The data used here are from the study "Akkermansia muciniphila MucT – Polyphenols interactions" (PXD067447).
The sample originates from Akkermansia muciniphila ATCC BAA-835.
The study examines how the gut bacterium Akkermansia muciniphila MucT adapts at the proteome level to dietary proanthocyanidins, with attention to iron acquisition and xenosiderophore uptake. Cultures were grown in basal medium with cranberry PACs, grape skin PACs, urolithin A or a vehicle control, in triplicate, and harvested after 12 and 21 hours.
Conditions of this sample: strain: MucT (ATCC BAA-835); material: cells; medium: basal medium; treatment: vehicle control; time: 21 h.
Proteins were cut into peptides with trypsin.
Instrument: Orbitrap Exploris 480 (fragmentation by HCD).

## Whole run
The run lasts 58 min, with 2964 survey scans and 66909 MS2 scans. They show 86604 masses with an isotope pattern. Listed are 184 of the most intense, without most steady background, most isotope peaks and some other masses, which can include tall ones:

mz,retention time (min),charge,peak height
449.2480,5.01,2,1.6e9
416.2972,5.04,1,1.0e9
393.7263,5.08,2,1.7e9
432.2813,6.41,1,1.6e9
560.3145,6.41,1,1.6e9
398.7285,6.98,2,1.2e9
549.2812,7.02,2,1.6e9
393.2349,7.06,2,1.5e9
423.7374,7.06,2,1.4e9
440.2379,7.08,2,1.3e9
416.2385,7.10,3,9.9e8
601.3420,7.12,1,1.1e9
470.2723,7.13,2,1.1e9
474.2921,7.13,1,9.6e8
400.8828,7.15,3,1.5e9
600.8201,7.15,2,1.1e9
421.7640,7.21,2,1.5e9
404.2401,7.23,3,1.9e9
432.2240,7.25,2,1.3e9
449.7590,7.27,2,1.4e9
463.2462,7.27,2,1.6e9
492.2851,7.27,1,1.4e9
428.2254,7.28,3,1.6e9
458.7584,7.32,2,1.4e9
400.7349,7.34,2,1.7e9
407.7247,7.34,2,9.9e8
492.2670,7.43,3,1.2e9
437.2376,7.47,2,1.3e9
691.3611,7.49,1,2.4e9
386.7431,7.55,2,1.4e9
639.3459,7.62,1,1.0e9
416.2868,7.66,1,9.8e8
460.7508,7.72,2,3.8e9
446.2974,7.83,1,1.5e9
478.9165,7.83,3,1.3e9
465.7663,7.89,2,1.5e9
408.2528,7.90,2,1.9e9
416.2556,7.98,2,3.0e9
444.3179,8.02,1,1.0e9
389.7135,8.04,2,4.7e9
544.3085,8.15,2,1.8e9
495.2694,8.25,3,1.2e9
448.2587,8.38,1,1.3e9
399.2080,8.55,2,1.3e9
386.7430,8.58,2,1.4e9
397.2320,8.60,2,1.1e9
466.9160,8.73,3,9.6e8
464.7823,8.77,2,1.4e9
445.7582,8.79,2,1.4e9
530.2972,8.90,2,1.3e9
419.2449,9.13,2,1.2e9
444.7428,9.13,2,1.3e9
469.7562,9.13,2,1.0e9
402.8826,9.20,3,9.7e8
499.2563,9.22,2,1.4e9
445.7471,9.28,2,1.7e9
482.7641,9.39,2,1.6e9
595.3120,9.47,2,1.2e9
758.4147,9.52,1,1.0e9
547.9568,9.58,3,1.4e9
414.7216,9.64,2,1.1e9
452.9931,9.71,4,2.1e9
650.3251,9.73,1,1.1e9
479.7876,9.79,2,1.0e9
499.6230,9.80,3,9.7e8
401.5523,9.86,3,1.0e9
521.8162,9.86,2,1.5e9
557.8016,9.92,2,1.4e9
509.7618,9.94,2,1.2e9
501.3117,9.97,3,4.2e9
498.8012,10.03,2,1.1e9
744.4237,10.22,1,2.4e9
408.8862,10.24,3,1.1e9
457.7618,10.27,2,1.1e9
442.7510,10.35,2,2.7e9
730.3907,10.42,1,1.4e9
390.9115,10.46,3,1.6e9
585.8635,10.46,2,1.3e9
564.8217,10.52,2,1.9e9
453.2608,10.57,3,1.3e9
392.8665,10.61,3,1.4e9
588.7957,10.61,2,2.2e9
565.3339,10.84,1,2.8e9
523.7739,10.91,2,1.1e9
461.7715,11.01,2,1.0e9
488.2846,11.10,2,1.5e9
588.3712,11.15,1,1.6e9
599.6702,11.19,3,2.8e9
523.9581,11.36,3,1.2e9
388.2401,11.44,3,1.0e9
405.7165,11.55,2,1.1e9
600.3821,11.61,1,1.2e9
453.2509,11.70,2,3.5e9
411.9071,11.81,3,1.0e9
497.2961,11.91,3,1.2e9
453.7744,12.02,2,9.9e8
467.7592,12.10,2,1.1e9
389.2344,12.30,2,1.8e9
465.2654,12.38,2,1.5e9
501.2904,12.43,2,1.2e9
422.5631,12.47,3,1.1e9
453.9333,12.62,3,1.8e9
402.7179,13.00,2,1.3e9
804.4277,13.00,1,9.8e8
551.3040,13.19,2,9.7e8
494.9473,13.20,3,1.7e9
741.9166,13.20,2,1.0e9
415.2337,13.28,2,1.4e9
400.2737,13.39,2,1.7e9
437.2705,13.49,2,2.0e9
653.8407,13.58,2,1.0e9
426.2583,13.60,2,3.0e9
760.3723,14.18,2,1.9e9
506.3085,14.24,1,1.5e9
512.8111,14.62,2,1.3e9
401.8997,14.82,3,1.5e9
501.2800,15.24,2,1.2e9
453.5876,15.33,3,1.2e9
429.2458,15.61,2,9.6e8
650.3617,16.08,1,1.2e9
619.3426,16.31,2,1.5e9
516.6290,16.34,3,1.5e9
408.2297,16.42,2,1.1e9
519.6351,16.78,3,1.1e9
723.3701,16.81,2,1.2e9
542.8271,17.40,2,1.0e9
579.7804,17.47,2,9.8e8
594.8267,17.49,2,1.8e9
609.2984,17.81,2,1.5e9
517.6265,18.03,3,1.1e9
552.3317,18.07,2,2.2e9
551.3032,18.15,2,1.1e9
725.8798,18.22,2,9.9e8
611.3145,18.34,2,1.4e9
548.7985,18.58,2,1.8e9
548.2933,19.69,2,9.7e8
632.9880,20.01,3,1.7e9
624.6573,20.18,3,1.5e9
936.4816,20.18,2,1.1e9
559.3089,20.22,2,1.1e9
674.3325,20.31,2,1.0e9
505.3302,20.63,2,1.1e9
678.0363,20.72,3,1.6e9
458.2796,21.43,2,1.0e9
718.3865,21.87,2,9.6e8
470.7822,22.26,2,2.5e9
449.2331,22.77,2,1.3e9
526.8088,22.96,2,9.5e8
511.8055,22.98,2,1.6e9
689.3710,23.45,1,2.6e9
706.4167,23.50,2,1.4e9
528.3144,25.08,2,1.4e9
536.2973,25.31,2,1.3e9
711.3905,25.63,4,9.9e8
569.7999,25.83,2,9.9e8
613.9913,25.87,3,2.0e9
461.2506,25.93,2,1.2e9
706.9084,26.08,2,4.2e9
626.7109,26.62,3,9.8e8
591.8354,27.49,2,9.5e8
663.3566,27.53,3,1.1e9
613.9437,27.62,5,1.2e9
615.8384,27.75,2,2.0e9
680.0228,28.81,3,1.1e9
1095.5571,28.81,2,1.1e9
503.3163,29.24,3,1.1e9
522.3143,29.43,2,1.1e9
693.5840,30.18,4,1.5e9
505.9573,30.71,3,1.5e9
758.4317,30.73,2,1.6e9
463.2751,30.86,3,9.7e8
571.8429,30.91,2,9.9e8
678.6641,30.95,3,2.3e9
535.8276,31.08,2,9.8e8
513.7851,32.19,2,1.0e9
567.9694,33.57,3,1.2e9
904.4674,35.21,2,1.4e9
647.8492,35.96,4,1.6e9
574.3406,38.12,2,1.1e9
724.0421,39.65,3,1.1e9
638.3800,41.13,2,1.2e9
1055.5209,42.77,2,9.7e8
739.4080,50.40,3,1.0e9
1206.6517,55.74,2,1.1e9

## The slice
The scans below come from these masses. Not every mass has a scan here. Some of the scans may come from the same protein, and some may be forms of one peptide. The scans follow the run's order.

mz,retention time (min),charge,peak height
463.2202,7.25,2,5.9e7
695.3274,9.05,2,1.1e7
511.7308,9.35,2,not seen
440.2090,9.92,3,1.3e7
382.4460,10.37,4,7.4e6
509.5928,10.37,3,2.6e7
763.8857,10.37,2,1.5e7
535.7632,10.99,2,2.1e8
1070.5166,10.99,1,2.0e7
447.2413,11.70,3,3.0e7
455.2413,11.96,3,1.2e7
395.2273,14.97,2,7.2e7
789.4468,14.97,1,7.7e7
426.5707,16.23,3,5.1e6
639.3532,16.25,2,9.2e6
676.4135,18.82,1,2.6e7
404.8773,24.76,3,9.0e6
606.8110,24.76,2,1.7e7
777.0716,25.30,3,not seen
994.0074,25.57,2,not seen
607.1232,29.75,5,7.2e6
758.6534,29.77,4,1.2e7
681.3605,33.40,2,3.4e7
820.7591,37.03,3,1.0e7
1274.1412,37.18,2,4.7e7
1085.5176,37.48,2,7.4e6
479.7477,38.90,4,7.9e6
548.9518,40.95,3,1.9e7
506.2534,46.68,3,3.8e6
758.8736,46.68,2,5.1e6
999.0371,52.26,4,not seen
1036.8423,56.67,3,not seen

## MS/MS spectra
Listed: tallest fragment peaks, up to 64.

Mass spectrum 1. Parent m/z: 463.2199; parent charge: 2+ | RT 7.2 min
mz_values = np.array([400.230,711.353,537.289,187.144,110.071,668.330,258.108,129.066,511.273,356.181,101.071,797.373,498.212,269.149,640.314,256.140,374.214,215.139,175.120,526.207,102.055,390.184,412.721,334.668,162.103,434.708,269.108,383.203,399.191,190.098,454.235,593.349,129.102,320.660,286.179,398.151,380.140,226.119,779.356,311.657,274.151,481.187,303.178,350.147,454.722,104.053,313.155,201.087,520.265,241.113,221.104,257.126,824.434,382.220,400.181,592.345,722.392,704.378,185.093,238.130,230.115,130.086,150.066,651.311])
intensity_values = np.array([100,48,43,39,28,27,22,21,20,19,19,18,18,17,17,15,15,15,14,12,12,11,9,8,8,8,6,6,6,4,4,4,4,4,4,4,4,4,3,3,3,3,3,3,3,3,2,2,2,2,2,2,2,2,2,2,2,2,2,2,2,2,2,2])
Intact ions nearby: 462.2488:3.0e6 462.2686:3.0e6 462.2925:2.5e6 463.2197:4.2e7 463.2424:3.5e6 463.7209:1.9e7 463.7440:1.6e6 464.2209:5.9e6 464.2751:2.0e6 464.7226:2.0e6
Ions assigned:
- y1, 175.120
- y2, 303.178
- y3, 400.230
- y4, 537.289
- y4²⁺, 269.149
- y5, 668.330
- y5²⁺, 334.668
- y6, 797.373
- y6²⁺, 399.191
- y7²⁺, 434.708
- b2, 129.066
- b3, 258.108
- b5, 526.207
- y3-H2O, 382.220
- y3-NH3, 383.203
- y4-NH3, 520.265
- y6-H2O, 779.356
- y6-H2O²⁺, 390.184
- a2, 101.071
- a3, 230.115
- a5, 498.212
- internal AE, 201.087
- internal PQ, 226.119
- internal MH-CO, 241.113
- internal MH, 269.108
- internal EMH-H2O, 380.140
- internal EMH, 398.151
- imm(E), 102.055
- imm(M), 104.053
- imm(H), 110.071
Likeliest peptide: GAEMHPQR - 99%
Apparently also in the isolation window: TLAEHGAAR, charge 2, m/z 463.25; its peaks: b2 215.139, y4 374.214, y5 511.273, y6 640.314, y7 711.353, y8 824.434

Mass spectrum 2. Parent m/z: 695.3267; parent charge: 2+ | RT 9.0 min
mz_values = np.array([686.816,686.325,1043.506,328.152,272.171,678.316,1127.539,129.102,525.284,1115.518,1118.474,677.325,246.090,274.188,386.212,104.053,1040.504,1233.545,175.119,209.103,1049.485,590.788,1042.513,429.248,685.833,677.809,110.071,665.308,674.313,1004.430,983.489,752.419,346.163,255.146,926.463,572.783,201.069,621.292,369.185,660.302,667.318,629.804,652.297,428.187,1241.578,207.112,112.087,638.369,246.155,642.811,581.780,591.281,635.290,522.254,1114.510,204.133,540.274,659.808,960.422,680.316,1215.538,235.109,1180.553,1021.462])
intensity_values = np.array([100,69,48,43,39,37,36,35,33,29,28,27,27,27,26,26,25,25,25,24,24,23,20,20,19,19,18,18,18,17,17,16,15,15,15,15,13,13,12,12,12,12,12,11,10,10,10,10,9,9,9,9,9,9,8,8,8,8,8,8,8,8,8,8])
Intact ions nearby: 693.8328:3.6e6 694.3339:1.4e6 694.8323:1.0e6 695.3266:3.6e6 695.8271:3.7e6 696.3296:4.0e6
Ions assigned:
- y1, 175.119
- y2, 272.171
- y3, 386.212
- y10²⁺, 572.783
- y11²⁺, 629.804
- b2, 246.090
- b9, 1004.430
- b10, 1118.474
- b11, 1215.538
- y2-NH3, 255.146
- y3-NH3, 369.185
- y4-NH3, 525.284
- y5-NH3, 638.369
- y6-NH3, 752.419
- y7-NH3, 926.463
- y8-NH3, 983.489
- y9-NH3, 1040.504
- y10-NH3, 1127.539
- y11-NH3, 1241.578
- y11-NH3²⁺, 621.292
- precursor-H2O²⁺, 686.325
- precursor-NH3²⁺, 686.816
- imm(M), 104.053
- imm(R-NH3), 112.087
Likeliest peptide: MNSGGC(+71.04)NIRNPR - 40%; or something else - 60%

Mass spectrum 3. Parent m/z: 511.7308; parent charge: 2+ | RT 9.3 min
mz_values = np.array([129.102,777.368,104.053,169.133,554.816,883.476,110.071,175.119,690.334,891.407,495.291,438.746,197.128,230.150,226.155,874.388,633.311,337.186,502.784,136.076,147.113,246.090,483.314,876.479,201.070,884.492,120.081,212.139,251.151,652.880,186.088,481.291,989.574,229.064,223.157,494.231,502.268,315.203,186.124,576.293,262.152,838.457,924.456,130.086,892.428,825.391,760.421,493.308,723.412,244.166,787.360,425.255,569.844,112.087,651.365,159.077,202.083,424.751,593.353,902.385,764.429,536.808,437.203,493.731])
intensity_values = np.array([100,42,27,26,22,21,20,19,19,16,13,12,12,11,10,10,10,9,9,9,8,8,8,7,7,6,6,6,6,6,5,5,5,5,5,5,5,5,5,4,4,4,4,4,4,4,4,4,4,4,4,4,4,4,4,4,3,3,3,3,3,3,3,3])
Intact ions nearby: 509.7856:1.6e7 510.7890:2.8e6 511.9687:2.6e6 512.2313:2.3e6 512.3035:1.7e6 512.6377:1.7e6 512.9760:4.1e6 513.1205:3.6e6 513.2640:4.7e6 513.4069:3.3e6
Ions assigned:
- y1, 175.119
- y4, 576.293
- y5, 633.311
- y6, 690.334
- y7, 777.368
- y8, 891.407
- b2, 246.090
- y8-NH3, 874.388
- y8-H2O²⁺, 437.203
- b2-NH3, 229.064
- internal SGG, 202.083
- imm(M), 104.053
- imm(R-NH3), 112.087
Likeliest peptide: MNSGGC(+71.04)NIR - 70%; or something else - 30%

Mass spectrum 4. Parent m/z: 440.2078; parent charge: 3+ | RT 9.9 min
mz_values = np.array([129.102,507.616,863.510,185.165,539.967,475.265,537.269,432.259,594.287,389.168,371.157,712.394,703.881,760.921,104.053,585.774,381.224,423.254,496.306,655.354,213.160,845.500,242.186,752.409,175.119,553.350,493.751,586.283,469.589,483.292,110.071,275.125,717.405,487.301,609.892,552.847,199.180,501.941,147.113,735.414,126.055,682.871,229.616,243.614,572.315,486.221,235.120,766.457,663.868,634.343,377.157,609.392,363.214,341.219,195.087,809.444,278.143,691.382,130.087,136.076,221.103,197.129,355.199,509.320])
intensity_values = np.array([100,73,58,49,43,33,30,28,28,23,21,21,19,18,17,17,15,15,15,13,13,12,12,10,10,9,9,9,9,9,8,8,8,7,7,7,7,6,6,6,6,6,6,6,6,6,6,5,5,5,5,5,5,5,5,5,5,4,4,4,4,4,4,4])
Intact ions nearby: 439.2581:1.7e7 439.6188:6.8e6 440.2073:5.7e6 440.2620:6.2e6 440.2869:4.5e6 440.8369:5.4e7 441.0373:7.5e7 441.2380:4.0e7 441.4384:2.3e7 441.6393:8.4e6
Ions assigned:
- y1, 175.119
- y9²⁺, 493.751
- y10²⁺, 537.269
- y11²⁺, 594.287
- y6-NH3, 752.409
- y11-NH3²⁺, 585.774
- imm(M), 104.053
Likeliest peptide: MNSGGCNIRNPR - 90%

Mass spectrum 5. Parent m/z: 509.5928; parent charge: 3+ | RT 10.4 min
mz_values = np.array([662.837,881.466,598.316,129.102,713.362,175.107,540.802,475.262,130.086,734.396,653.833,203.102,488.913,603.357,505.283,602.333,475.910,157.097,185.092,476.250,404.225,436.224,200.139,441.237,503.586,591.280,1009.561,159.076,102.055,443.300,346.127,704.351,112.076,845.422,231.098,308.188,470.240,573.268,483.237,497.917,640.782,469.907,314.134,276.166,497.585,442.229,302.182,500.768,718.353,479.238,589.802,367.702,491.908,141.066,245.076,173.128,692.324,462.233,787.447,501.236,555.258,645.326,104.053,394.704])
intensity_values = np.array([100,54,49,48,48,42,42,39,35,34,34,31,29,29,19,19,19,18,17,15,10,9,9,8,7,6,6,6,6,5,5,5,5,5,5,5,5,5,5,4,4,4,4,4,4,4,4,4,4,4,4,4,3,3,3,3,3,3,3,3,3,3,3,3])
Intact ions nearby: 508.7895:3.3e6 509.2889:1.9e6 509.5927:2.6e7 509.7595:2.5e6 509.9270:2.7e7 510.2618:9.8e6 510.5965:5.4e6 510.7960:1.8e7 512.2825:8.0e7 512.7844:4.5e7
Ions assigned:
- y2, 276.166
- y3, 404.225
- y4, 475.262
- y5, 603.357
- y5²⁺, 302.182
- y6, 734.396
- y6²⁺, 367.702
- y7, 881.466
- y7²⁺, 441.237
- y8, 1009.561
- y8²⁺, 505.283
- y9²⁺, 540.802
- y10²⁺, 598.316
- y11²⁺, 662.837
- y11³⁺, 442.229
- y12²⁺, 713.362
- y12³⁺, 475.910
- b2, 203.102
- y10-NH3²⁺, 589.802
- y11-H2O²⁺, 653.833
- y12-H2O²⁺, 704.351
- b2-H2O, 185.092
- b3-H2O, 314.134
- a2, 175.107
- precursor-H2O³⁺, 503.586
- internal AK, 200.139
- internal TE, 231.098
- internal ED, 245.076
- internal TED, 346.127
- internal DAKF, 462.233
- imm(E), 102.055
- imm(M), 104.053
Likeliest peptide: TTEDAKFMKAQTR - 99%

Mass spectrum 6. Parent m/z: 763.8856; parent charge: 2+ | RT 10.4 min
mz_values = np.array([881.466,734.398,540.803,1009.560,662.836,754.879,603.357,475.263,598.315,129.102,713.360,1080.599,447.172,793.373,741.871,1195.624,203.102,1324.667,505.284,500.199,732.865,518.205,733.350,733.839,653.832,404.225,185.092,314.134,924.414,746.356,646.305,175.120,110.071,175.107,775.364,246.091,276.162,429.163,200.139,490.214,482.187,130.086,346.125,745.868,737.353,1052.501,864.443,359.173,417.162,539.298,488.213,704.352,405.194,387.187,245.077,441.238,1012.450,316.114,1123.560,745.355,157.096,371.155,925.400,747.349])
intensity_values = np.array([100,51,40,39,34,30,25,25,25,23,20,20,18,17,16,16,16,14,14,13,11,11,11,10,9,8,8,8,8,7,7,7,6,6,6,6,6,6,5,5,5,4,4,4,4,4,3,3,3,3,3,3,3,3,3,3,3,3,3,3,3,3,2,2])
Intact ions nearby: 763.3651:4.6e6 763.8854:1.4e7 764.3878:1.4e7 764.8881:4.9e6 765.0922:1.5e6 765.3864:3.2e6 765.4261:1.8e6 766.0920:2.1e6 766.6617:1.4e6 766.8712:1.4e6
Same neutral mass as scan 5, in a different charge state and at about the same time. Shared peaks include that scan's y7, y7²⁺, y8, y8²⁺, y9²⁺, y10²⁺, y11²⁺ and y12²⁺.
Ions assigned:
- y1, 175.120
- y3, 404.225
- y4, 475.263
- y5, 603.357
- y6, 734.398
- y7, 881.466
- y7²⁺, 441.238
- y8, 1009.560
- y8²⁺, 505.284
- y9, 1080.599
- y9²⁺, 540.803
- y10, 1195.624
- y10²⁺, 598.315
- y11, 1324.667
- y11²⁺, 662.836
- y12²⁺, 713.360
- b2, 203.102
- b4, 447.172
- b5, 518.205
- b6, 646.305
- b7, 793.373
- b8, 924.414
- b9, 1052.501
- y7-NH3, 864.443
- y11-H2O²⁺, 653.832
- y12-H2O²⁺, 704.352
- b2-H2O, 185.092
- b3-H2O, 314.134
- b4-H2O, 429.163
- b5-H2O, 500.199
- b7-H2O, 775.364
- a2, 175.107
- a5, 490.214
- precursor-H2O²⁺, 754.879
- internal AK, 200.139
- internal ED, 245.077
- internal EDA, 316.114
- internal TED, 346.125
- internal TEDA, 417.162
Likeliest peptide: TTEDAKFMKAQTR - 99%

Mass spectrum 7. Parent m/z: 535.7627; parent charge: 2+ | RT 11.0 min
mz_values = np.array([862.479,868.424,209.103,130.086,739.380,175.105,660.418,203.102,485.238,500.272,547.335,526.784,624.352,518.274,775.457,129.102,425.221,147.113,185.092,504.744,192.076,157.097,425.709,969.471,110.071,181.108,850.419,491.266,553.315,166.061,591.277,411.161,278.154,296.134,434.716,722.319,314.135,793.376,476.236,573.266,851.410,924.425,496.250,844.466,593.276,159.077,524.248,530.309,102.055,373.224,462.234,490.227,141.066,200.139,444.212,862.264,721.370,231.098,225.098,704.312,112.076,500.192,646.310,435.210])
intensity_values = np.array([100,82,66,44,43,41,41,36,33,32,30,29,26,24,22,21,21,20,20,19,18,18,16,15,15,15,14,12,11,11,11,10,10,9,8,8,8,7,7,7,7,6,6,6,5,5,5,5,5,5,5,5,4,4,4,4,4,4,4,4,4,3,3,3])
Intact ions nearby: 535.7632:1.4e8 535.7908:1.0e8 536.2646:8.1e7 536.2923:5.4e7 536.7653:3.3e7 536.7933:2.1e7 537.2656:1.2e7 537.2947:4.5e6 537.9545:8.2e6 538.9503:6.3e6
Against scan 5, this peptide measures about 456.25 Da lighter. Recurring here: that scan's b2. Moved by the same mass, divided by the ion's charge: that scan's y5 to 147.113 (y1 here), y6 to 278.154 (y2 here), y7 to 425.221 (y3 here), y8 to 553.315 (y4 here), y11²⁺ to 434.716 (y7²⁺ here).
Ions assigned:
- y1, 147.113
- y2, 278.154
- y3, 425.221
- y4, 553.315
- y5, 624.352
- y6, 739.380
- y7, 868.424
- y7²⁺, 434.716
- y8, 969.471
- y8²⁺, 485.238
- b2, 203.102
- b6, 646.310
- b7, 793.376
- y1-H2O, 129.102
- y1-NH3, 130.086
- y6-H2O, 721.370
- y7-H2O, 850.419
- y7-H2O²⁺, 425.709
- y8-H2O²⁺, 476.236
- b2-H2O, 185.092
- b3-H2O, 314.135
- a2, 175.105
- internal AK, 200.139
- internal TE, 231.098
- internal EDAK, 444.212
- internal DAKF, 462.234
- imm(E), 102.055
Likeliest peptide: TTEDAKFMK - 99%

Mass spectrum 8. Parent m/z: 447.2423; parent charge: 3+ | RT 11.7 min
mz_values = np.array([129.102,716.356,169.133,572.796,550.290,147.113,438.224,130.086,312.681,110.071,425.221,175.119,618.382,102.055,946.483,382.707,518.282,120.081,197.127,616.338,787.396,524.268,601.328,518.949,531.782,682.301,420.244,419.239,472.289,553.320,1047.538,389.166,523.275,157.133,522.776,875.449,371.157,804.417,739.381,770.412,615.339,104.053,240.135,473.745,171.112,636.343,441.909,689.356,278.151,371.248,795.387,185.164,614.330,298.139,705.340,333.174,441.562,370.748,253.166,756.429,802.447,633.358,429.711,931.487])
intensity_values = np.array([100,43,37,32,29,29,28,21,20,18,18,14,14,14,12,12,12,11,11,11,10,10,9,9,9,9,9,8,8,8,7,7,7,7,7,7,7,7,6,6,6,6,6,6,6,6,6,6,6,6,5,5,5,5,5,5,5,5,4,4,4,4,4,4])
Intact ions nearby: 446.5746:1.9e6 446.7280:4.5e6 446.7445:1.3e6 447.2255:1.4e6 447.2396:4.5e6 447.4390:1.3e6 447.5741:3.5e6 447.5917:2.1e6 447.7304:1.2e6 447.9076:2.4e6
Against scan 7, the neutral mass is about 269.19 Da heavier. Shared peaks include scan 7's y1, y2, y3, y4 and y6. Moved by the same mass: that scan's b2 to 472.289 (b4 here).
Ions assigned:
- y1, 147.113
- y2, 278.151
- y3, 425.221
- y4, 553.320
- y5²⁺, 312.681
- y6, 739.381
- b4, 472.289
- b5, 601.328
- b6, 716.356
- b7, 787.396
- b9²⁺, 531.782
- y1-H2O, 129.102
- y1-NH3, 130.086
- b2-NH3, 253.166
- b9-H2O²⁺, 522.776
- b9-NH3²⁺, 523.275
- precursor-NH3³⁺, 441.562
- imm(E), 102.055
- imm(M), 104.053
- imm(F), 120.081
Likeliest peptide: LRTTEDAKFMK - 99%

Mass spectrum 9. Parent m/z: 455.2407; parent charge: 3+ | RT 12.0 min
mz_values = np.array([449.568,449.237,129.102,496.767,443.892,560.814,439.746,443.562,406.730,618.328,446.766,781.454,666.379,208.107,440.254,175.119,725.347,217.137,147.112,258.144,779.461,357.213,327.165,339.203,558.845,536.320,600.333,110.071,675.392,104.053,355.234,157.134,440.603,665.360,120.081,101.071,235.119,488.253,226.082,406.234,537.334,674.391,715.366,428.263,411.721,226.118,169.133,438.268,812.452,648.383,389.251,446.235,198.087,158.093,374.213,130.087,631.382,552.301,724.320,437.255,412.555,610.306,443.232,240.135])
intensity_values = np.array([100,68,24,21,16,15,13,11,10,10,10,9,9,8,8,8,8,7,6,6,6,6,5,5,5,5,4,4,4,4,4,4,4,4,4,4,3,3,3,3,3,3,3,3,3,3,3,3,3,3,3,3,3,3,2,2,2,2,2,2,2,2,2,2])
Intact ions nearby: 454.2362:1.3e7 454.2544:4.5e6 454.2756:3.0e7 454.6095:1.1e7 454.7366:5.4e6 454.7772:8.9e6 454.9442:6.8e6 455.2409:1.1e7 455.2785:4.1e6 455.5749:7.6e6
Ions assigned:
- y1, 175.119
- y3, 389.251
- y4, 536.320
- y5, 665.360
- y7²⁺, 439.746
- y8²⁺, 496.767
- y9²⁺, 560.814
- y9³⁺, 374.213
- y10²⁺, 618.328
- y10³⁺, 412.555
- y1-NH3, 158.093
- y8-NH3²⁺, 488.253
- y9-NH3²⁺, 552.301
- b2-H2O, 226.082
- a1, 101.071
- precursor-H2O³⁺, 449.237
- precursor-NH3³⁺, 449.568
- imm(F), 120.081
Likeliest peptide: QDKNGREFTLR - 99%

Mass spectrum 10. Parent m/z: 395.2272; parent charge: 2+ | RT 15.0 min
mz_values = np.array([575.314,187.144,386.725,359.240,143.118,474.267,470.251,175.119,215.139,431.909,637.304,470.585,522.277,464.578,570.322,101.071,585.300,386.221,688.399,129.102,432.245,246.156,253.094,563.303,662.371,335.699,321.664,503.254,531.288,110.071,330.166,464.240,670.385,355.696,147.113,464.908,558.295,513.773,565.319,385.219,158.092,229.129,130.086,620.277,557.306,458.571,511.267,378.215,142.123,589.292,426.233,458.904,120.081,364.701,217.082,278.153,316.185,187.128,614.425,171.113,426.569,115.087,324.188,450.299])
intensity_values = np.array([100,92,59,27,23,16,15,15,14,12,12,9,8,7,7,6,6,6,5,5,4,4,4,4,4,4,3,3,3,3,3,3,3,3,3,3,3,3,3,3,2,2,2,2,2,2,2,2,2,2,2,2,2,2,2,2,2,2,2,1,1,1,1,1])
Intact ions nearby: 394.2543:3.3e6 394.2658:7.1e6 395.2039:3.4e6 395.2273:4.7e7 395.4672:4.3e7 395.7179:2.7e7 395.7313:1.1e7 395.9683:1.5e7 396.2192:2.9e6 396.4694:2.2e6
Ions assigned:
- y1, 175.119
- y2, 246.156
- y3, 359.240
- y4, 474.267
- y5, 575.314
- y6, 688.399
- b2, 215.139
- b3, 316.185
- y1-NH3, 158.092
- y2-NH3, 229.129
- y5-H2O, 557.306
- y6-H2O, 670.385
- y6-H2O²⁺, 335.699
- a2, 187.144
- precursor-H2O²⁺, 386.221
- internal TD, 217.082
- internal LTD, 330.166
Likeliest peptide: TLTDIAR - 99%

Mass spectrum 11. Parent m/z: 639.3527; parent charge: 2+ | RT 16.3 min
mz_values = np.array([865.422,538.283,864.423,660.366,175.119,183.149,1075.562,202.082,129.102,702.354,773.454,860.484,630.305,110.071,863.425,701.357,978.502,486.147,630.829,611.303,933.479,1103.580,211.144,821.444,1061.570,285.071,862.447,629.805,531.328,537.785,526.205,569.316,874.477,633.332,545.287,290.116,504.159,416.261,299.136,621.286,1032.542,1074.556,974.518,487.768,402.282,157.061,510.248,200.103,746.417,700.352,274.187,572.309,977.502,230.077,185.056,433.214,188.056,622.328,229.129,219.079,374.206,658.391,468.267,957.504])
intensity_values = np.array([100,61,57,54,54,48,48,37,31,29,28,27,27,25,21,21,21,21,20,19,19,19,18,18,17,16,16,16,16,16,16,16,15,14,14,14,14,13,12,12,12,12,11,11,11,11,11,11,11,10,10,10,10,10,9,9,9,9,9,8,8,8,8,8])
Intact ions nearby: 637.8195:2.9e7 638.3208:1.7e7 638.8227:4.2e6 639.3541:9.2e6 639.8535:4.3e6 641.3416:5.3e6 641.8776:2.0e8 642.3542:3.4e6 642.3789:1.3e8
Ions assigned:
- y1, 175.119
- y4, 416.261
- y6, 658.391
- y7, 821.444
- b2, 200.103
- b7, 862.447
- b8, 933.479
- b9, 1032.542
- b10, 1103.580
- y2-NH3, 229.129
- y9-NH3, 1061.570
- precursor-NH3²⁺, 630.829
Likeliest peptide: AQTRYLEAVAR - 99%
Apparently also in the isolation window: SNPIYMTHGVR, charge 2, m/z 637.82; its peaks: b2 202.082, y2 274.187, b3 299.136, y4 468.267, y5 569.316, y6 700.352

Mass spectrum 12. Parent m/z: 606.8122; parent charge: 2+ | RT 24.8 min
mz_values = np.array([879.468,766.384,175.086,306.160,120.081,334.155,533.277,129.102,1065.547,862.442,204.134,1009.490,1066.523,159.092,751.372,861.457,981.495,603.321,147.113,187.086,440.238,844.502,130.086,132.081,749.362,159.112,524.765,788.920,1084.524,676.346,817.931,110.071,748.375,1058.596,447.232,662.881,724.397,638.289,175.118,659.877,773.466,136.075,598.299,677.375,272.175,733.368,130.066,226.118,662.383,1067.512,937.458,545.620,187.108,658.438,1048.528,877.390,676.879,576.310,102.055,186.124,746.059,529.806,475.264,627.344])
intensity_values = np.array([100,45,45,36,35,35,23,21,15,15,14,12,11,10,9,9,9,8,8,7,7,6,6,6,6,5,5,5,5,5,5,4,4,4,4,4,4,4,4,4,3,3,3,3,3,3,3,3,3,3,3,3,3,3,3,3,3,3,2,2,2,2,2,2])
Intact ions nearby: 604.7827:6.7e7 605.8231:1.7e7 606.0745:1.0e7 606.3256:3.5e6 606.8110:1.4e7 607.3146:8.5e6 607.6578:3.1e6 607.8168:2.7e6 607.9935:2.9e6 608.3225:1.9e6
Ions assigned:
- y1, 147.113
- y2, 204.134
- y5, 603.321
- y6, 766.384
- y7, 879.468
- y7²⁺, 440.238
- y8, 1065.547
- y8²⁺, 533.277
- b2, 334.155
- b7, 1009.490
- y1-H2O, 129.102
- y1-NH3, 130.086
- y2-H2O, 186.124
- y2-NH3, 187.108
- y6-H2O, 748.375
- y7-H2O, 861.457
- y8-NH3, 1048.528
- y8-NH3²⁺, 524.765
- b6-H2O, 862.442
- a2, 306.160
- a7, 981.495
- precursor-NH3²⁺, 598.299
- imm(E), 102.055
- imm(F), 120.081
- imm(Y), 136.075
- imm(W), 159.092
Likeliest peptide: FWLYRNEGK - 99%
Apparently also in the isolation window: DKEEFLDVADNLKKR, charge 3, m/z 607.32; its peaks: y1 175.118, y5 658.438, y6 773.466, y7 844.502, b7 877.390, y9 1058.596

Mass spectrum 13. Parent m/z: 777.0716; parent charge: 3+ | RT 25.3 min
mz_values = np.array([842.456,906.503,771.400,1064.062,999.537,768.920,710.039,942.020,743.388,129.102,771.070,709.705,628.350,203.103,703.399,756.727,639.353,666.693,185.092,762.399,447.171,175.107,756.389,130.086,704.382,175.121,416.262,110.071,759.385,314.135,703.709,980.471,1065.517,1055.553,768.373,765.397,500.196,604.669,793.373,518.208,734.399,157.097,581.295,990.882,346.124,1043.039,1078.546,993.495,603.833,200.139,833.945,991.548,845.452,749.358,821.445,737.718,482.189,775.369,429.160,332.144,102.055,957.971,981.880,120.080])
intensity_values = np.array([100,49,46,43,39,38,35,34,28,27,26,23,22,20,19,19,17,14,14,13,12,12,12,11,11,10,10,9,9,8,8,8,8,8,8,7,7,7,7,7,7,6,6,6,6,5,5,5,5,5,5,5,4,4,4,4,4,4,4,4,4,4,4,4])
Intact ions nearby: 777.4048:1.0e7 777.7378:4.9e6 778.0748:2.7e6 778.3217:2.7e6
Relative to scan 6, the neutral mass is about 802.44 Da heavier. The peaks in common include scan 6's b2, b4, b5, b7 and y1. Moved by the same mass, divided by the ion's charge: that scan's y7²⁺ to 842.456 (y14²⁺ here), y8²⁺ to 906.503 (y15²⁺ here), y9²⁺ to 942.020 (y16²⁺ here), y10²⁺ to 999.537 (y17²⁺ here), y11²⁺ to 1064.062 (y18²⁺ here).
Ions assigned:
- y1, 175.121
- y4, 416.262
- y7, 821.445
- y10²⁺, 603.833
- y11²⁺, 639.353
- y12²⁺, 703.399
- y13²⁺, 768.920
- y14²⁺, 842.456
- y15²⁺, 906.503
- y16²⁺, 942.020
- y17²⁺, 999.537
- y17³⁺, 666.693
- y18²⁺, 1064.062
- y18³⁺, 709.705
- y19³⁺, 743.388
- b2, 203.103
- b3, 332.144
- b4, 447.171
- b5, 518.208
- b7, 793.373
- y14-NH3²⁺, 833.945
- y18-NH3²⁺, 1055.553
- b2-H2O, 185.092
- b3-H2O, 314.135
- b4-H2O, 429.160
- b5-H2O, 500.196
- b7-H2O, 775.369
- a2, 175.107
- precursor-H2O³⁺, 771.070
- precursor-NH3³⁺, 771.400
- internal AK, 200.139
- internal TED, 346.124
- imm(E), 102.055
- imm(F), 120.080
- y18³⁺ iso1, 710.039
Likeliest peptide: TTEDAKFMKAQTRYLEAVAR - 99%

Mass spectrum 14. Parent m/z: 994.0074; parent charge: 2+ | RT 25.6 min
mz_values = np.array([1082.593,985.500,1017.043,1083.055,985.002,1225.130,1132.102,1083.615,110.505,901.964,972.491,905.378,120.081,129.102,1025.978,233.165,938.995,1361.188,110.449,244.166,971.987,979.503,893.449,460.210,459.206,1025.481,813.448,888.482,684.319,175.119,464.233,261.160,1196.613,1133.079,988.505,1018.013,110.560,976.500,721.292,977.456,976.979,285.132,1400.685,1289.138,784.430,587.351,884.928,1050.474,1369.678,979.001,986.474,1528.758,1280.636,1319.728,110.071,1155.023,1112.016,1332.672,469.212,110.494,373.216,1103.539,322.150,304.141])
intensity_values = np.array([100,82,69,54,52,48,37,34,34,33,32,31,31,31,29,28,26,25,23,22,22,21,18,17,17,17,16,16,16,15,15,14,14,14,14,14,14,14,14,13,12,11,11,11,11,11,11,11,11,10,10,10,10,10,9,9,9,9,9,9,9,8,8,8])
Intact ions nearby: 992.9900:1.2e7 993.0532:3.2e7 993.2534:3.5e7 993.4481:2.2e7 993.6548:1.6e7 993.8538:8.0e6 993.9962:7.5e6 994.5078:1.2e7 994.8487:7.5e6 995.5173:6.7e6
Ions assigned:
- y1, 175.119
- y3, 373.216
- y5, 587.351
- y7, 813.448
- y15²⁺, 901.964
- b3, 322.150
- b4, 469.212
- b8, 905.378
- y15-NH3²⁺, 893.449
- b3-H2O, 304.141
- precursor-H2O²⁺, 985.002
- precursor-NH3²⁺, 985.500
- imm(H), 110.071
- imm(F), 120.081
Likeliest peptide: SPHFTGYDLRPELTPTR - 99%

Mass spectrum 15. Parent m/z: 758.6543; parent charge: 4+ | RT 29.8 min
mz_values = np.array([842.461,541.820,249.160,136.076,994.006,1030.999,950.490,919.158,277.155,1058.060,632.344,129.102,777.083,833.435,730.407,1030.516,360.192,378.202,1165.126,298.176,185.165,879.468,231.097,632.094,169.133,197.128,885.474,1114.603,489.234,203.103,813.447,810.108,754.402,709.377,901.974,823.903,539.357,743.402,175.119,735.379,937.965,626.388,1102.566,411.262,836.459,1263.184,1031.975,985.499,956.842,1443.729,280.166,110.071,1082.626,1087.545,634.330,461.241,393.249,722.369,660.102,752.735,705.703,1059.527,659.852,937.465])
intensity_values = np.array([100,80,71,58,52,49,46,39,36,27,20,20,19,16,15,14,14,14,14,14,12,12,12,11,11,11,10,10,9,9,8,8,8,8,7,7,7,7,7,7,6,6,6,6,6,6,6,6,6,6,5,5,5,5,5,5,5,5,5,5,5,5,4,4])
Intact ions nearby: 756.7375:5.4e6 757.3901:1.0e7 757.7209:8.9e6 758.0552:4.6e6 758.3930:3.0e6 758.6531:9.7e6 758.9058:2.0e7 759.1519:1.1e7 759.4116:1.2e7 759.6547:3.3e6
Compared with scan 14, this peptide measures about 1044.59 Da heavier. Recurring here: scan 14's y1, y7 and y15²⁺.
Ions assigned:
- y1, 175.119
- y7, 813.447
- y9, 1082.626
- y9²⁺, 541.820
- y12²⁺, 709.377
- y14²⁺, 833.435
- y15²⁺, 901.974
- y16²⁺, 950.490
- y17²⁺, 994.006
- y18²⁺, 1058.060
- y18³⁺, 705.703
- y19²⁺, 1114.603
- y19³⁺, 743.402
- y20²⁺, 1165.126
- y20³⁺, 777.083
- y21³⁺, 810.108
- y22²⁺, 1263.184
- y22³⁺, 842.461
- y23³⁺, 885.474
- y24³⁺, 919.158
- y25³⁺, 956.842
- b2, 277.155
- b3, 378.202
- y17-NH3²⁺, 985.499
- b3-H2O, 360.192
- b4-H2O, 489.234
- a2, 249.160
- precursor-NH3⁴⁺, 754.402
- internal PV-CO, 169.133
- internal PV, 197.128
- internal TE-CO, 203.103
- internal TE, 231.097
- internal PVT-H2O, 280.166
- internal PVT, 298.176
- internal PVTL, 411.262
- internal PVTLK, 539.357
- internal PVTLKS, 626.388
- imm(H), 110.071
- imm(Y), 136.076
Likeliest peptide: YLTEPVTLKSPHFTGYDLRPELTPTR - 99%

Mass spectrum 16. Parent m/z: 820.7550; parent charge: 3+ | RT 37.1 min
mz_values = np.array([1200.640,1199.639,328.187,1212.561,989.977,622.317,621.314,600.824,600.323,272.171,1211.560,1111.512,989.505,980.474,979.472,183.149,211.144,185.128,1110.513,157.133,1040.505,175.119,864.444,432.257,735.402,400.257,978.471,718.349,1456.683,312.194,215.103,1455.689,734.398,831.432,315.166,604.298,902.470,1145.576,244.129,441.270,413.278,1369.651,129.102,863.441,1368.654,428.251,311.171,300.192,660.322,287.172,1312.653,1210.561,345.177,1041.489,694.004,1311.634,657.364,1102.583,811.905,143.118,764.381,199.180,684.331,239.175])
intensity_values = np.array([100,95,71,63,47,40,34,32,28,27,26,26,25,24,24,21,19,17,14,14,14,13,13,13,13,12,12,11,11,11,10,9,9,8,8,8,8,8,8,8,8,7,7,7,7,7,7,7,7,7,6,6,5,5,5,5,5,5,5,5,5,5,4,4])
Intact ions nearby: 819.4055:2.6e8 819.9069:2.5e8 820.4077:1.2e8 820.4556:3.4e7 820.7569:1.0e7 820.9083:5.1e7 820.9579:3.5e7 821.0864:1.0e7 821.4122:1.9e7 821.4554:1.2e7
Ions assigned:
- y1, 175.119
- y2, 272.171
- y11²⁺, 684.331
- y17²⁺, 989.977
- y18²⁺, 1040.505
- y20²⁺, 1145.576
- b16-H2O²⁺, 863.441
- a2, 143.118
Likeliest peptide: AVPLTPGQTLDMEAYRNMLSPR - 90%
Apparently also in the isolation window: VDIIPISALNGDGISR, charge 2, m/z 820.46; its peaks: b2 215.103, b3 328.187, y4 432.257, b4 441.270, y7 718.349, y8 831.432, y9 902.470, y10 989.505, y11 1102.583, y12 1199.639

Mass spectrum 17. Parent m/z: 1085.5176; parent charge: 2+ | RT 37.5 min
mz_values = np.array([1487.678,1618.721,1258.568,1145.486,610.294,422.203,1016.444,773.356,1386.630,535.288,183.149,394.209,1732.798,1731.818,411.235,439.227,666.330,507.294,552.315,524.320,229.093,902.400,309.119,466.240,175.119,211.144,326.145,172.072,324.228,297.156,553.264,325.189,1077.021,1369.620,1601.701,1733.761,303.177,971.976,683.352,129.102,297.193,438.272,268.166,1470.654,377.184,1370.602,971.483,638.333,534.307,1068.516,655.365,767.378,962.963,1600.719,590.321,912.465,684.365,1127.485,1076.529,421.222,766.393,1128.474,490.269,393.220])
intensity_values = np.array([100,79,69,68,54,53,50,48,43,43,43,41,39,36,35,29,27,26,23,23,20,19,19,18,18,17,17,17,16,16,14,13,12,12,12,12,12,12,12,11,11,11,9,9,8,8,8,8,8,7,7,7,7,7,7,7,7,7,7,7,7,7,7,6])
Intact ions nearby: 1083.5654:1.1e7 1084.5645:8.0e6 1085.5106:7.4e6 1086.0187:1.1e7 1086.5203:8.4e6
Ions assigned:
- y1, 175.119
- y2, 303.177
- y3, 466.240
- y5, 610.294
- y6, 773.356
- y7, 902.400
- y8, 1016.444
- y9, 1145.486
- y10, 1258.568
- y11, 1386.630
- y12, 1487.678
- y13, 1618.721
- b2, 172.072
- b3, 229.093
- b4, 326.145
- b5, 439.227
- b6, 552.315
- b7, 683.352
- b9, 912.465
- y9-H2O, 1127.485
- y12-NH3, 1470.654
- y13-NH3, 1601.701
- y16-NH3²⁺, 962.963
- b4-NH3, 309.119
- b5-H2O, 421.222
- b5-NH3, 422.203
- b6-H2O, 534.307
- b6-NH3, 535.288
- b7-NH3, 666.330
- b8-H2O, 766.393
- b8-NH3, 767.378
- b15-NH3, 1600.719
- a5, 411.235
- a6, 524.320
- internal PI-CO, 183.149
- internal PI, 211.144
- internal GPI, 268.166
- internal PIL, 324.228
- internal GGPI, 325.189
Likeliest peptide: NGGPILMTQLENEYGSYQR - 99%

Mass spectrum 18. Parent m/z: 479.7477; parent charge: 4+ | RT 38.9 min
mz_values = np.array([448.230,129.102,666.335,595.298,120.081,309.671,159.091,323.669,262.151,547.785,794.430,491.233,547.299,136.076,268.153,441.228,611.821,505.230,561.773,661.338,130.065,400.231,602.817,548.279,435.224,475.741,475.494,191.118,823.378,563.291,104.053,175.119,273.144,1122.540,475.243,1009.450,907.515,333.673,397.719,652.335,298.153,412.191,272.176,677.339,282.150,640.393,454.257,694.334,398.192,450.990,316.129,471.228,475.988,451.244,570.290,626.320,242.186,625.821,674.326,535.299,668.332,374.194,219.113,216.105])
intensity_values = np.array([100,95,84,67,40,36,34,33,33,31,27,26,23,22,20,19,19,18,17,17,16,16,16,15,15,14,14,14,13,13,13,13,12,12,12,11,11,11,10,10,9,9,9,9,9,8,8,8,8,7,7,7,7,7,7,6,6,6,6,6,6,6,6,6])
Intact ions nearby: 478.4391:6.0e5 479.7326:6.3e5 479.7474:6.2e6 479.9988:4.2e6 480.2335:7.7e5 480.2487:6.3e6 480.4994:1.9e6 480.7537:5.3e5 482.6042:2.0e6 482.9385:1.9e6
Ions assigned:
- y1, 175.119
- y2, 262.151
- y3, 448.230
- y4, 595.298
- y4²⁺, 298.153
- y5, 666.335
- y5²⁺, 333.673
- y6, 794.430
- y6²⁺, 397.719
- y7, 907.515
- y7²⁺, 454.257
- y8²⁺, 547.299
- y9²⁺, 611.821
- y10²⁺, 677.339
- y13⁴⁺, 450.990
- b3, 400.231
- b4, 563.291
- b4²⁺, 282.150
- b5, 694.334
- b6, 823.378
- b6²⁺, 412.191
- b7, 1009.450
- b7²⁺, 505.230
- b8, 1122.540
- b8²⁺, 561.773
- b9²⁺, 625.821
- b10²⁺, 661.338
- b10³⁺, 441.228
- y3-NH3²⁺, 216.105
- y9-H2O²⁺, 602.817
- y10-H2O²⁺, 668.332
- b4-H2O²⁺, 273.144
- b10-H2O²⁺, 652.335
- a4, 535.299
- precursor-H2O⁴⁺, 475.243
- precursor-NH3⁴⁺, 475.494
- internal AF-CO, 191.118
- internal AF, 219.113
- internal LK, 242.186
- internal EW, 316.129
- imm(M), 104.053
- imm(F), 120.081
- imm(Y), 136.076
- imm(W), 159.091
- y13⁴⁺ iso1, 451.244
- precursor-NH3⁴⁺ iso1, 475.741
- precursor-NH3⁴⁺ iso2, 475.988
- b9²⁺ iso1, 626.320
Likeliest peptide: DRKYMEWLKAFWSR - 99%

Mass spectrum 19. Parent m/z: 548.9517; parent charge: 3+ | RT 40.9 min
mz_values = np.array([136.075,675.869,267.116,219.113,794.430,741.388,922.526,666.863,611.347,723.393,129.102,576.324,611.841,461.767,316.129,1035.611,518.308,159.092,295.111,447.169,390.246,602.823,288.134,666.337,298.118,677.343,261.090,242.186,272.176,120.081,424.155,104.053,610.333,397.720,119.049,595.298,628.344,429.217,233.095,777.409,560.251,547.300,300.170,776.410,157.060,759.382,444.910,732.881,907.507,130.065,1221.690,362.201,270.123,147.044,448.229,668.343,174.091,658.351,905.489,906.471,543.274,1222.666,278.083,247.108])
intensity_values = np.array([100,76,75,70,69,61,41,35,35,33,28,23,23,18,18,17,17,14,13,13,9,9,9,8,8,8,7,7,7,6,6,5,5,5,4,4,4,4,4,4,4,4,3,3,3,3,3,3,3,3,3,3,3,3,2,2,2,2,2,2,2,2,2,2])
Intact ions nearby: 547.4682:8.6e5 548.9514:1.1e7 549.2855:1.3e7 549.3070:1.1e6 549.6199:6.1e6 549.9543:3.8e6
Ions assigned:
- y3, 390.246
- y4, 576.324
- y5, 723.393
- y5²⁺, 362.201
- y6, 794.430
- y6²⁺, 397.720
- y7, 922.526
- y7²⁺, 461.767
- y8, 1035.611
- y8²⁺, 518.308
- y9, 1221.690
- y9²⁺, 611.347
- y10²⁺, 675.869
- y11²⁺, 741.388
- b2, 295.111
- b3, 424.155
- y1-H2O, 129.102
- y6-NH3, 777.409
- y10-H2O²⁺, 666.863
- y11-NH3²⁺, 732.881
- a2, 267.116
- precursor-NH3³⁺, 543.274
- internal AF, 219.113
- internal ME-CO, 233.095
- internal LK, 242.186
- internal ME, 261.090
- internal WL-CO, 272.176
- internal EW-CO, 288.134
- internal EW-H2O, 298.118
- internal WL, 300.170
- internal EW, 316.129
- internal MEW, 447.169
- internal MEWL, 560.251
- imm(M), 104.053
- imm(F), 120.081
- imm(Y), 136.075
- imm(W), 159.092
Likeliest peptide: YMEWLKAFWSRK - 99%

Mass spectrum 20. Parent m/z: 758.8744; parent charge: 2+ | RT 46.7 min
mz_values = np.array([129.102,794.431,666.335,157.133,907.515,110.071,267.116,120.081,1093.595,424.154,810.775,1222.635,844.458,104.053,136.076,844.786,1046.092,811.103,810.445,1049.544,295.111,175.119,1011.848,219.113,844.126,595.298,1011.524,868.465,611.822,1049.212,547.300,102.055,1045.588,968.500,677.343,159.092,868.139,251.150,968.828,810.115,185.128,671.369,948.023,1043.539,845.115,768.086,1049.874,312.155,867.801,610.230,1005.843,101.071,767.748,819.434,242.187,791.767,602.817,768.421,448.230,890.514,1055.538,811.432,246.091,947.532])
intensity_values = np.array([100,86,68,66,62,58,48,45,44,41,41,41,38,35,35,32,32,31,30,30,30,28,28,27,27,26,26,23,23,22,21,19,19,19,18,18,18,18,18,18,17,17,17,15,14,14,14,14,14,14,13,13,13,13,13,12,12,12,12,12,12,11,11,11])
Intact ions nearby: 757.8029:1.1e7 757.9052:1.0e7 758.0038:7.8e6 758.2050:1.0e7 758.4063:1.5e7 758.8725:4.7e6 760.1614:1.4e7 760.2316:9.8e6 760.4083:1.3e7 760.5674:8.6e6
Compared with scan 19, the neutral mass is about 128.10 Da lighter. The peaks in common include scan 19's b2 and b3. Moved by the same mass: that scan's y4 to 448.230 (y3 here), y5 to 595.298 (y4 here), y6 to 666.335 (y5 here), y7 to 794.431 (y6 here), y8 to 907.515 (y7 here).
Ions assigned:
- y1, 175.119
- y3, 448.230
- y4, 595.298
- y5, 666.335
- y6, 794.431
- y7, 907.515
- y8, 1093.595
- y8²⁺, 547.300
- y9, 1222.635
- y9²⁺, 611.822
- y10²⁺, 677.343
- b2, 295.111
- b3, 424.154
- b4, 610.230
- y9-H2O²⁺, 602.817
- a2, 267.116
- internal AF, 219.113
- internal LK, 242.187
- imm(E), 102.055
- imm(M), 104.053
- imm(F), 120.081
- imm(Y), 136.076
- imm(W), 159.092
Likeliest peptide: YMEWLKAFWSR - 99%

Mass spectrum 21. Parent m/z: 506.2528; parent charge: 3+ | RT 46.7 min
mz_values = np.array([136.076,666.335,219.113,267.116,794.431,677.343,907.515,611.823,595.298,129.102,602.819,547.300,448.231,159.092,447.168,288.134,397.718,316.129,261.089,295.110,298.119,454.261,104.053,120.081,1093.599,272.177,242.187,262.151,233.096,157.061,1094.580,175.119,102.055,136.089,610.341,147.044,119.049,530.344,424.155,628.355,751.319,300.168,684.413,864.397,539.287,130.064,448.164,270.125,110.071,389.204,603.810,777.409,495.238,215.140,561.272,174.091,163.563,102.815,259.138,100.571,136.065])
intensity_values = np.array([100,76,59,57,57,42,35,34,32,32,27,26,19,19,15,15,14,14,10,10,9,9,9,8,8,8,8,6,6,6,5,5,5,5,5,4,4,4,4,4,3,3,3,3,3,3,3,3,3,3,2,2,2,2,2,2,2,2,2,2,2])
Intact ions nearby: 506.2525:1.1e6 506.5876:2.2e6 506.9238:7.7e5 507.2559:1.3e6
The same neutral mass as scan 20, at another charge and at about the same time. Recurring here: that scan's y4, y5, y6, y7, y8, y8²⁺, y9²⁺ and y10²⁺.
Ions assigned:
- y1, 175.119
- y2, 262.151
- y3, 448.231
- y4, 595.298
- y5, 666.335
- y6, 794.431
- y6²⁺, 397.718
- y7, 907.515
- y7²⁺, 454.261
- y8, 1093.599
- y8²⁺, 547.300
- y9²⁺, 611.823
- y10²⁺, 677.343
- b2, 295.110
- b3, 424.155
- y6-NH3, 777.409
- y6-NH3²⁺, 389.204
- y9-H2O²⁺, 602.819
- a2, 267.116
- internal AF, 219.113
- internal ME-CO, 233.096
- internal LK, 242.187
- internal ME, 261.089
- internal EW-CO, 288.134
- internal EW-H2O, 298.119
- internal EW, 316.129
- internal MEW, 447.168
- imm(E), 102.055
- imm(M), 104.053
- imm(F), 120.081
- imm(Y), 136.076
- imm(W), 159.092
Likeliest peptide: YMEWLKAFWSR - 99%

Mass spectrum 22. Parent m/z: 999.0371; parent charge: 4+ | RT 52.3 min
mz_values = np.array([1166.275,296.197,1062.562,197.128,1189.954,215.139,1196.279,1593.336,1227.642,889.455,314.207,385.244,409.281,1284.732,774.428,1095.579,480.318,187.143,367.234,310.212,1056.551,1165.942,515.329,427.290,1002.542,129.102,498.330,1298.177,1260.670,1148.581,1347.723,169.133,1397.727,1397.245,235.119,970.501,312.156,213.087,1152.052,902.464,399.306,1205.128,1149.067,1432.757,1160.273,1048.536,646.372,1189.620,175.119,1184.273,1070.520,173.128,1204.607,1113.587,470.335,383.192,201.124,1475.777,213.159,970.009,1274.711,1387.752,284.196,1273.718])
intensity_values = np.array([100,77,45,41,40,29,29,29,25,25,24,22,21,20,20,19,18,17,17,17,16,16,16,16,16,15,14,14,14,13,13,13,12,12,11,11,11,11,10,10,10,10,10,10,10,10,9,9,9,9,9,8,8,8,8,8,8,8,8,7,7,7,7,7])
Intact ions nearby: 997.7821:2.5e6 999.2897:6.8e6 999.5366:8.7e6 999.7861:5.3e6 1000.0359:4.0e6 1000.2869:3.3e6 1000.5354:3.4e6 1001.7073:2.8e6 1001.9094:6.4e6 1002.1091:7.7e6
Ions assigned:
- y1, 175.119
- y5, 515.329
- y6, 646.372
- y7, 774.428
- y8, 889.455
- y9, 1002.542
- y28²⁺, 1475.777
- y33³⁺, 1165.942
- y34³⁺, 1189.620
- b2, 215.139
- b3, 314.207
- b4, 427.290
- b5, 498.330
- b33³⁺, 1160.273
- y26-H2O²⁺, 1387.752
- b2-H2O, 197.128
- b3-H2O, 296.197
- b4-H2O, 409.281
- b5-H2O, 480.318
- a2, 187.143
- a5, 470.335
- internal VLA, 284.196
- internal PDV, 312.156
- internal APDV, 383.192
- internal TVLA, 385.244
Likeliest peptide: LTVLAPDVPHSAVVSVLAEGVHHYDLGTLLDQMGIAVR - 90%

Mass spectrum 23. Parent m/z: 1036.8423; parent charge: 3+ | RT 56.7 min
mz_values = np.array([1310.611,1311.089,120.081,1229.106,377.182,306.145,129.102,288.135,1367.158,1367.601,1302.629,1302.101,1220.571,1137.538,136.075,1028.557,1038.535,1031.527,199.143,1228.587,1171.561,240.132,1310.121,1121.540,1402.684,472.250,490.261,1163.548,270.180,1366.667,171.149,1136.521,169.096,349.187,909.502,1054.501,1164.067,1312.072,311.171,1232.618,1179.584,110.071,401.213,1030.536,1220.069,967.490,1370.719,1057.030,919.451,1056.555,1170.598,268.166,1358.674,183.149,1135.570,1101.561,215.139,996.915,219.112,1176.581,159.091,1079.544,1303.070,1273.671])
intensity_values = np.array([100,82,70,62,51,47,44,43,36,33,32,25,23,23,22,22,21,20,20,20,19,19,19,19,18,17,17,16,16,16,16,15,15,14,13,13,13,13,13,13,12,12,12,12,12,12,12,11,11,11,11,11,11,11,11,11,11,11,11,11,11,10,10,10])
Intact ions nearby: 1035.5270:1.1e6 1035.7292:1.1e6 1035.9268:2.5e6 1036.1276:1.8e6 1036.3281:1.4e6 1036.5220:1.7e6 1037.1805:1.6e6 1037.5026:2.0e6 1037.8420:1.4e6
Ions assigned:
- y8, 919.451
- y10, 1137.538
- y20²⁺, 1171.561
- y21²⁺, 1228.587
- y22²⁺, 1310.121
- y23²⁺, 1366.667
- b3, 306.145
- b4, 377.182
- b5, 490.261
- y21-NH3²⁺, 1220.069
- b3-H2O, 288.135
- b5-H2O, 472.250
- a4, 349.187
- imm(F), 120.081
- imm(Y), 136.075
- y21-NH3²⁺ iso1, 1220.571
- y23²⁺ iso1, 1367.158
Likeliest peptide: ASFALYNTEEEVQTFLKSMNRALDMLS - 90%

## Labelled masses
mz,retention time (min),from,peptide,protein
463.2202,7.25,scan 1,GAEMHPQR,Beta-galactosidase (B2UQ71)
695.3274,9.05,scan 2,MNSGGC(+71.04)NIRNPR (only a guess),"Glycosyl hydrolase family 98 putative carbohydrate-binding module domain-containing protein (B2UL84), if the peptide is right"
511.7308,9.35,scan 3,MNSGGC(+71.04)NIR (uncertain),"Glycosyl hydrolase family 98 putative carbohydrate-binding module domain-containing protein (B2UL84), if the peptide is right"
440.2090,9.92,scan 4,MNSGGCNIRNPR,Glycosyl hydrolase family 98 putative carbohydrate-binding module domain-containing protein (B2UL84)
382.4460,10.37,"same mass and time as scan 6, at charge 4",TTEDAKFMKAQTR,Beta-galactosidase (B2UQ71)
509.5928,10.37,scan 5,TTEDAKFMKAQTR,Beta-galactosidase (B2UQ71)
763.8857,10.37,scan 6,TTEDAKFMKAQTR,Beta-galactosidase (B2UQ71)
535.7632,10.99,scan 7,TTEDAKFMK,Beta-galactosidase (B2UQ71)
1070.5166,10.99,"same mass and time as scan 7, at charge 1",TTEDAKFMK,Beta-galactosidase (B2UQ71)
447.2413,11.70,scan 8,LRTTEDAKFMK,Beta-galactosidase (B2UQ71)
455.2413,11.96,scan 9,QDKNGREFTLR,Glycosyl hydrolase family 98 putative carbohydrate-binding module domain-containing protein (B2UL84)
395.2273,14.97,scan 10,TLTDIAR,Glycosyl hydrolase family 98 putative carbohydrate-binding module domain-containing protein (B2UL84)
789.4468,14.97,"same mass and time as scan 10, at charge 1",TLTDIAR,Glycosyl hydrolase family 98 putative carbohydrate-binding module domain-containing protein (B2UL84)
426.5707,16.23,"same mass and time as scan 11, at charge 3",AQTRYLEAVAR,Beta-galactosidase (B2UQ71)
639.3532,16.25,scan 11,AQTRYLEAVAR,Beta-galactosidase (B2UQ71)
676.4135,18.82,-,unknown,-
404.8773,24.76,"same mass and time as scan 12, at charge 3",FWLYRNEGK,Glycosyl hydrolase family 98 putative carbohydrate-binding module domain-containing protein (B2UL84)
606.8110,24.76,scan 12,FWLYRNEGK,Glycosyl hydrolase family 98 putative carbohydrate-binding module domain-containing protein (B2UL84)
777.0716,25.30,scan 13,TTEDAKFMKAQTRYLEAVAR,Beta-galactosidase (B2UQ71)
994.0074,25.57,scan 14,SPHFTGYDLRPELTPTR,Glycosyl hydrolase family 98 putative carbohydrate-binding module domain-containing protein (B2UL84)
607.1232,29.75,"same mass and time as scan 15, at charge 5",YLTEPVTLKSPHFTGYDLRPELTPTR,Glycosyl hydrolase family 98 putative carbohydrate-binding module domain-containing protein (B2UL84)
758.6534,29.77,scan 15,YLTEPVTLKSPHFTGYDLRPELTPTR,Glycosyl hydrolase family 98 putative carbohydrate-binding module domain-containing protein (B2UL84)
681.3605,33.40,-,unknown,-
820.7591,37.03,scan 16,AVPLTPGQTLDMEAYRNMLSPR,Cysteine desulfurase (B2UM88)
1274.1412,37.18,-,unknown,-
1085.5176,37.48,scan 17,NGGPILMTQLENEYGSYQR,Beta-galactosidase (B2UQ71)
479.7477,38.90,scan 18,DRKYMEWLKAFWSR,Beta-galactosidase (B2UQ71)
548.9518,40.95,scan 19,YMEWLKAFWSRK,Beta-galactosidase (B2UQ71)
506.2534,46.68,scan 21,YMEWLKAFWSR,Beta-galactosidase (B2UQ71)
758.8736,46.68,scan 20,YMEWLKAFWSR,Beta-galactosidase (B2UQ71)
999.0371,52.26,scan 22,LTVLAPDVPHSAVVSVLAEGVHHYDLGTLLDQMGIAVR,Cysteine desulfurase (B2UM88)
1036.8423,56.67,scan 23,ASFALYNTEEEVQTFLKSMNRALDMLS,Cysteine desulfurase (B2UM88)

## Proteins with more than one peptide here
- Scans 1, 5, 6, 7, 8, 11, 13, 17, 18, 19, 20 and 21: 10 peptides of Beta-galactosidase (Amuc_0771, B2UQ71). These scans cover residues 66-73, 162-183, 192-210 and 212-226 of its 643 residues.
- Scans 4, 9, 10, 12, 14 and 15: 6 peptides of Glycosyl hydrolase family 98 putative carbohydrate-binding module domain-containing protein (Amuc_0026, B2UL84). These scans cover residues 255-263, 270-276, 293-318, 337-348 and 364-374 of its 405 residues. Scans 2 and 3 may belong here too.
- Scans 16, 22 and 23: 3 peptides of Cysteine desulfurase (Amuc_0193, B2UM88). These scans cover residues 143-164, 324-361 and 382-408 of its 408 residues.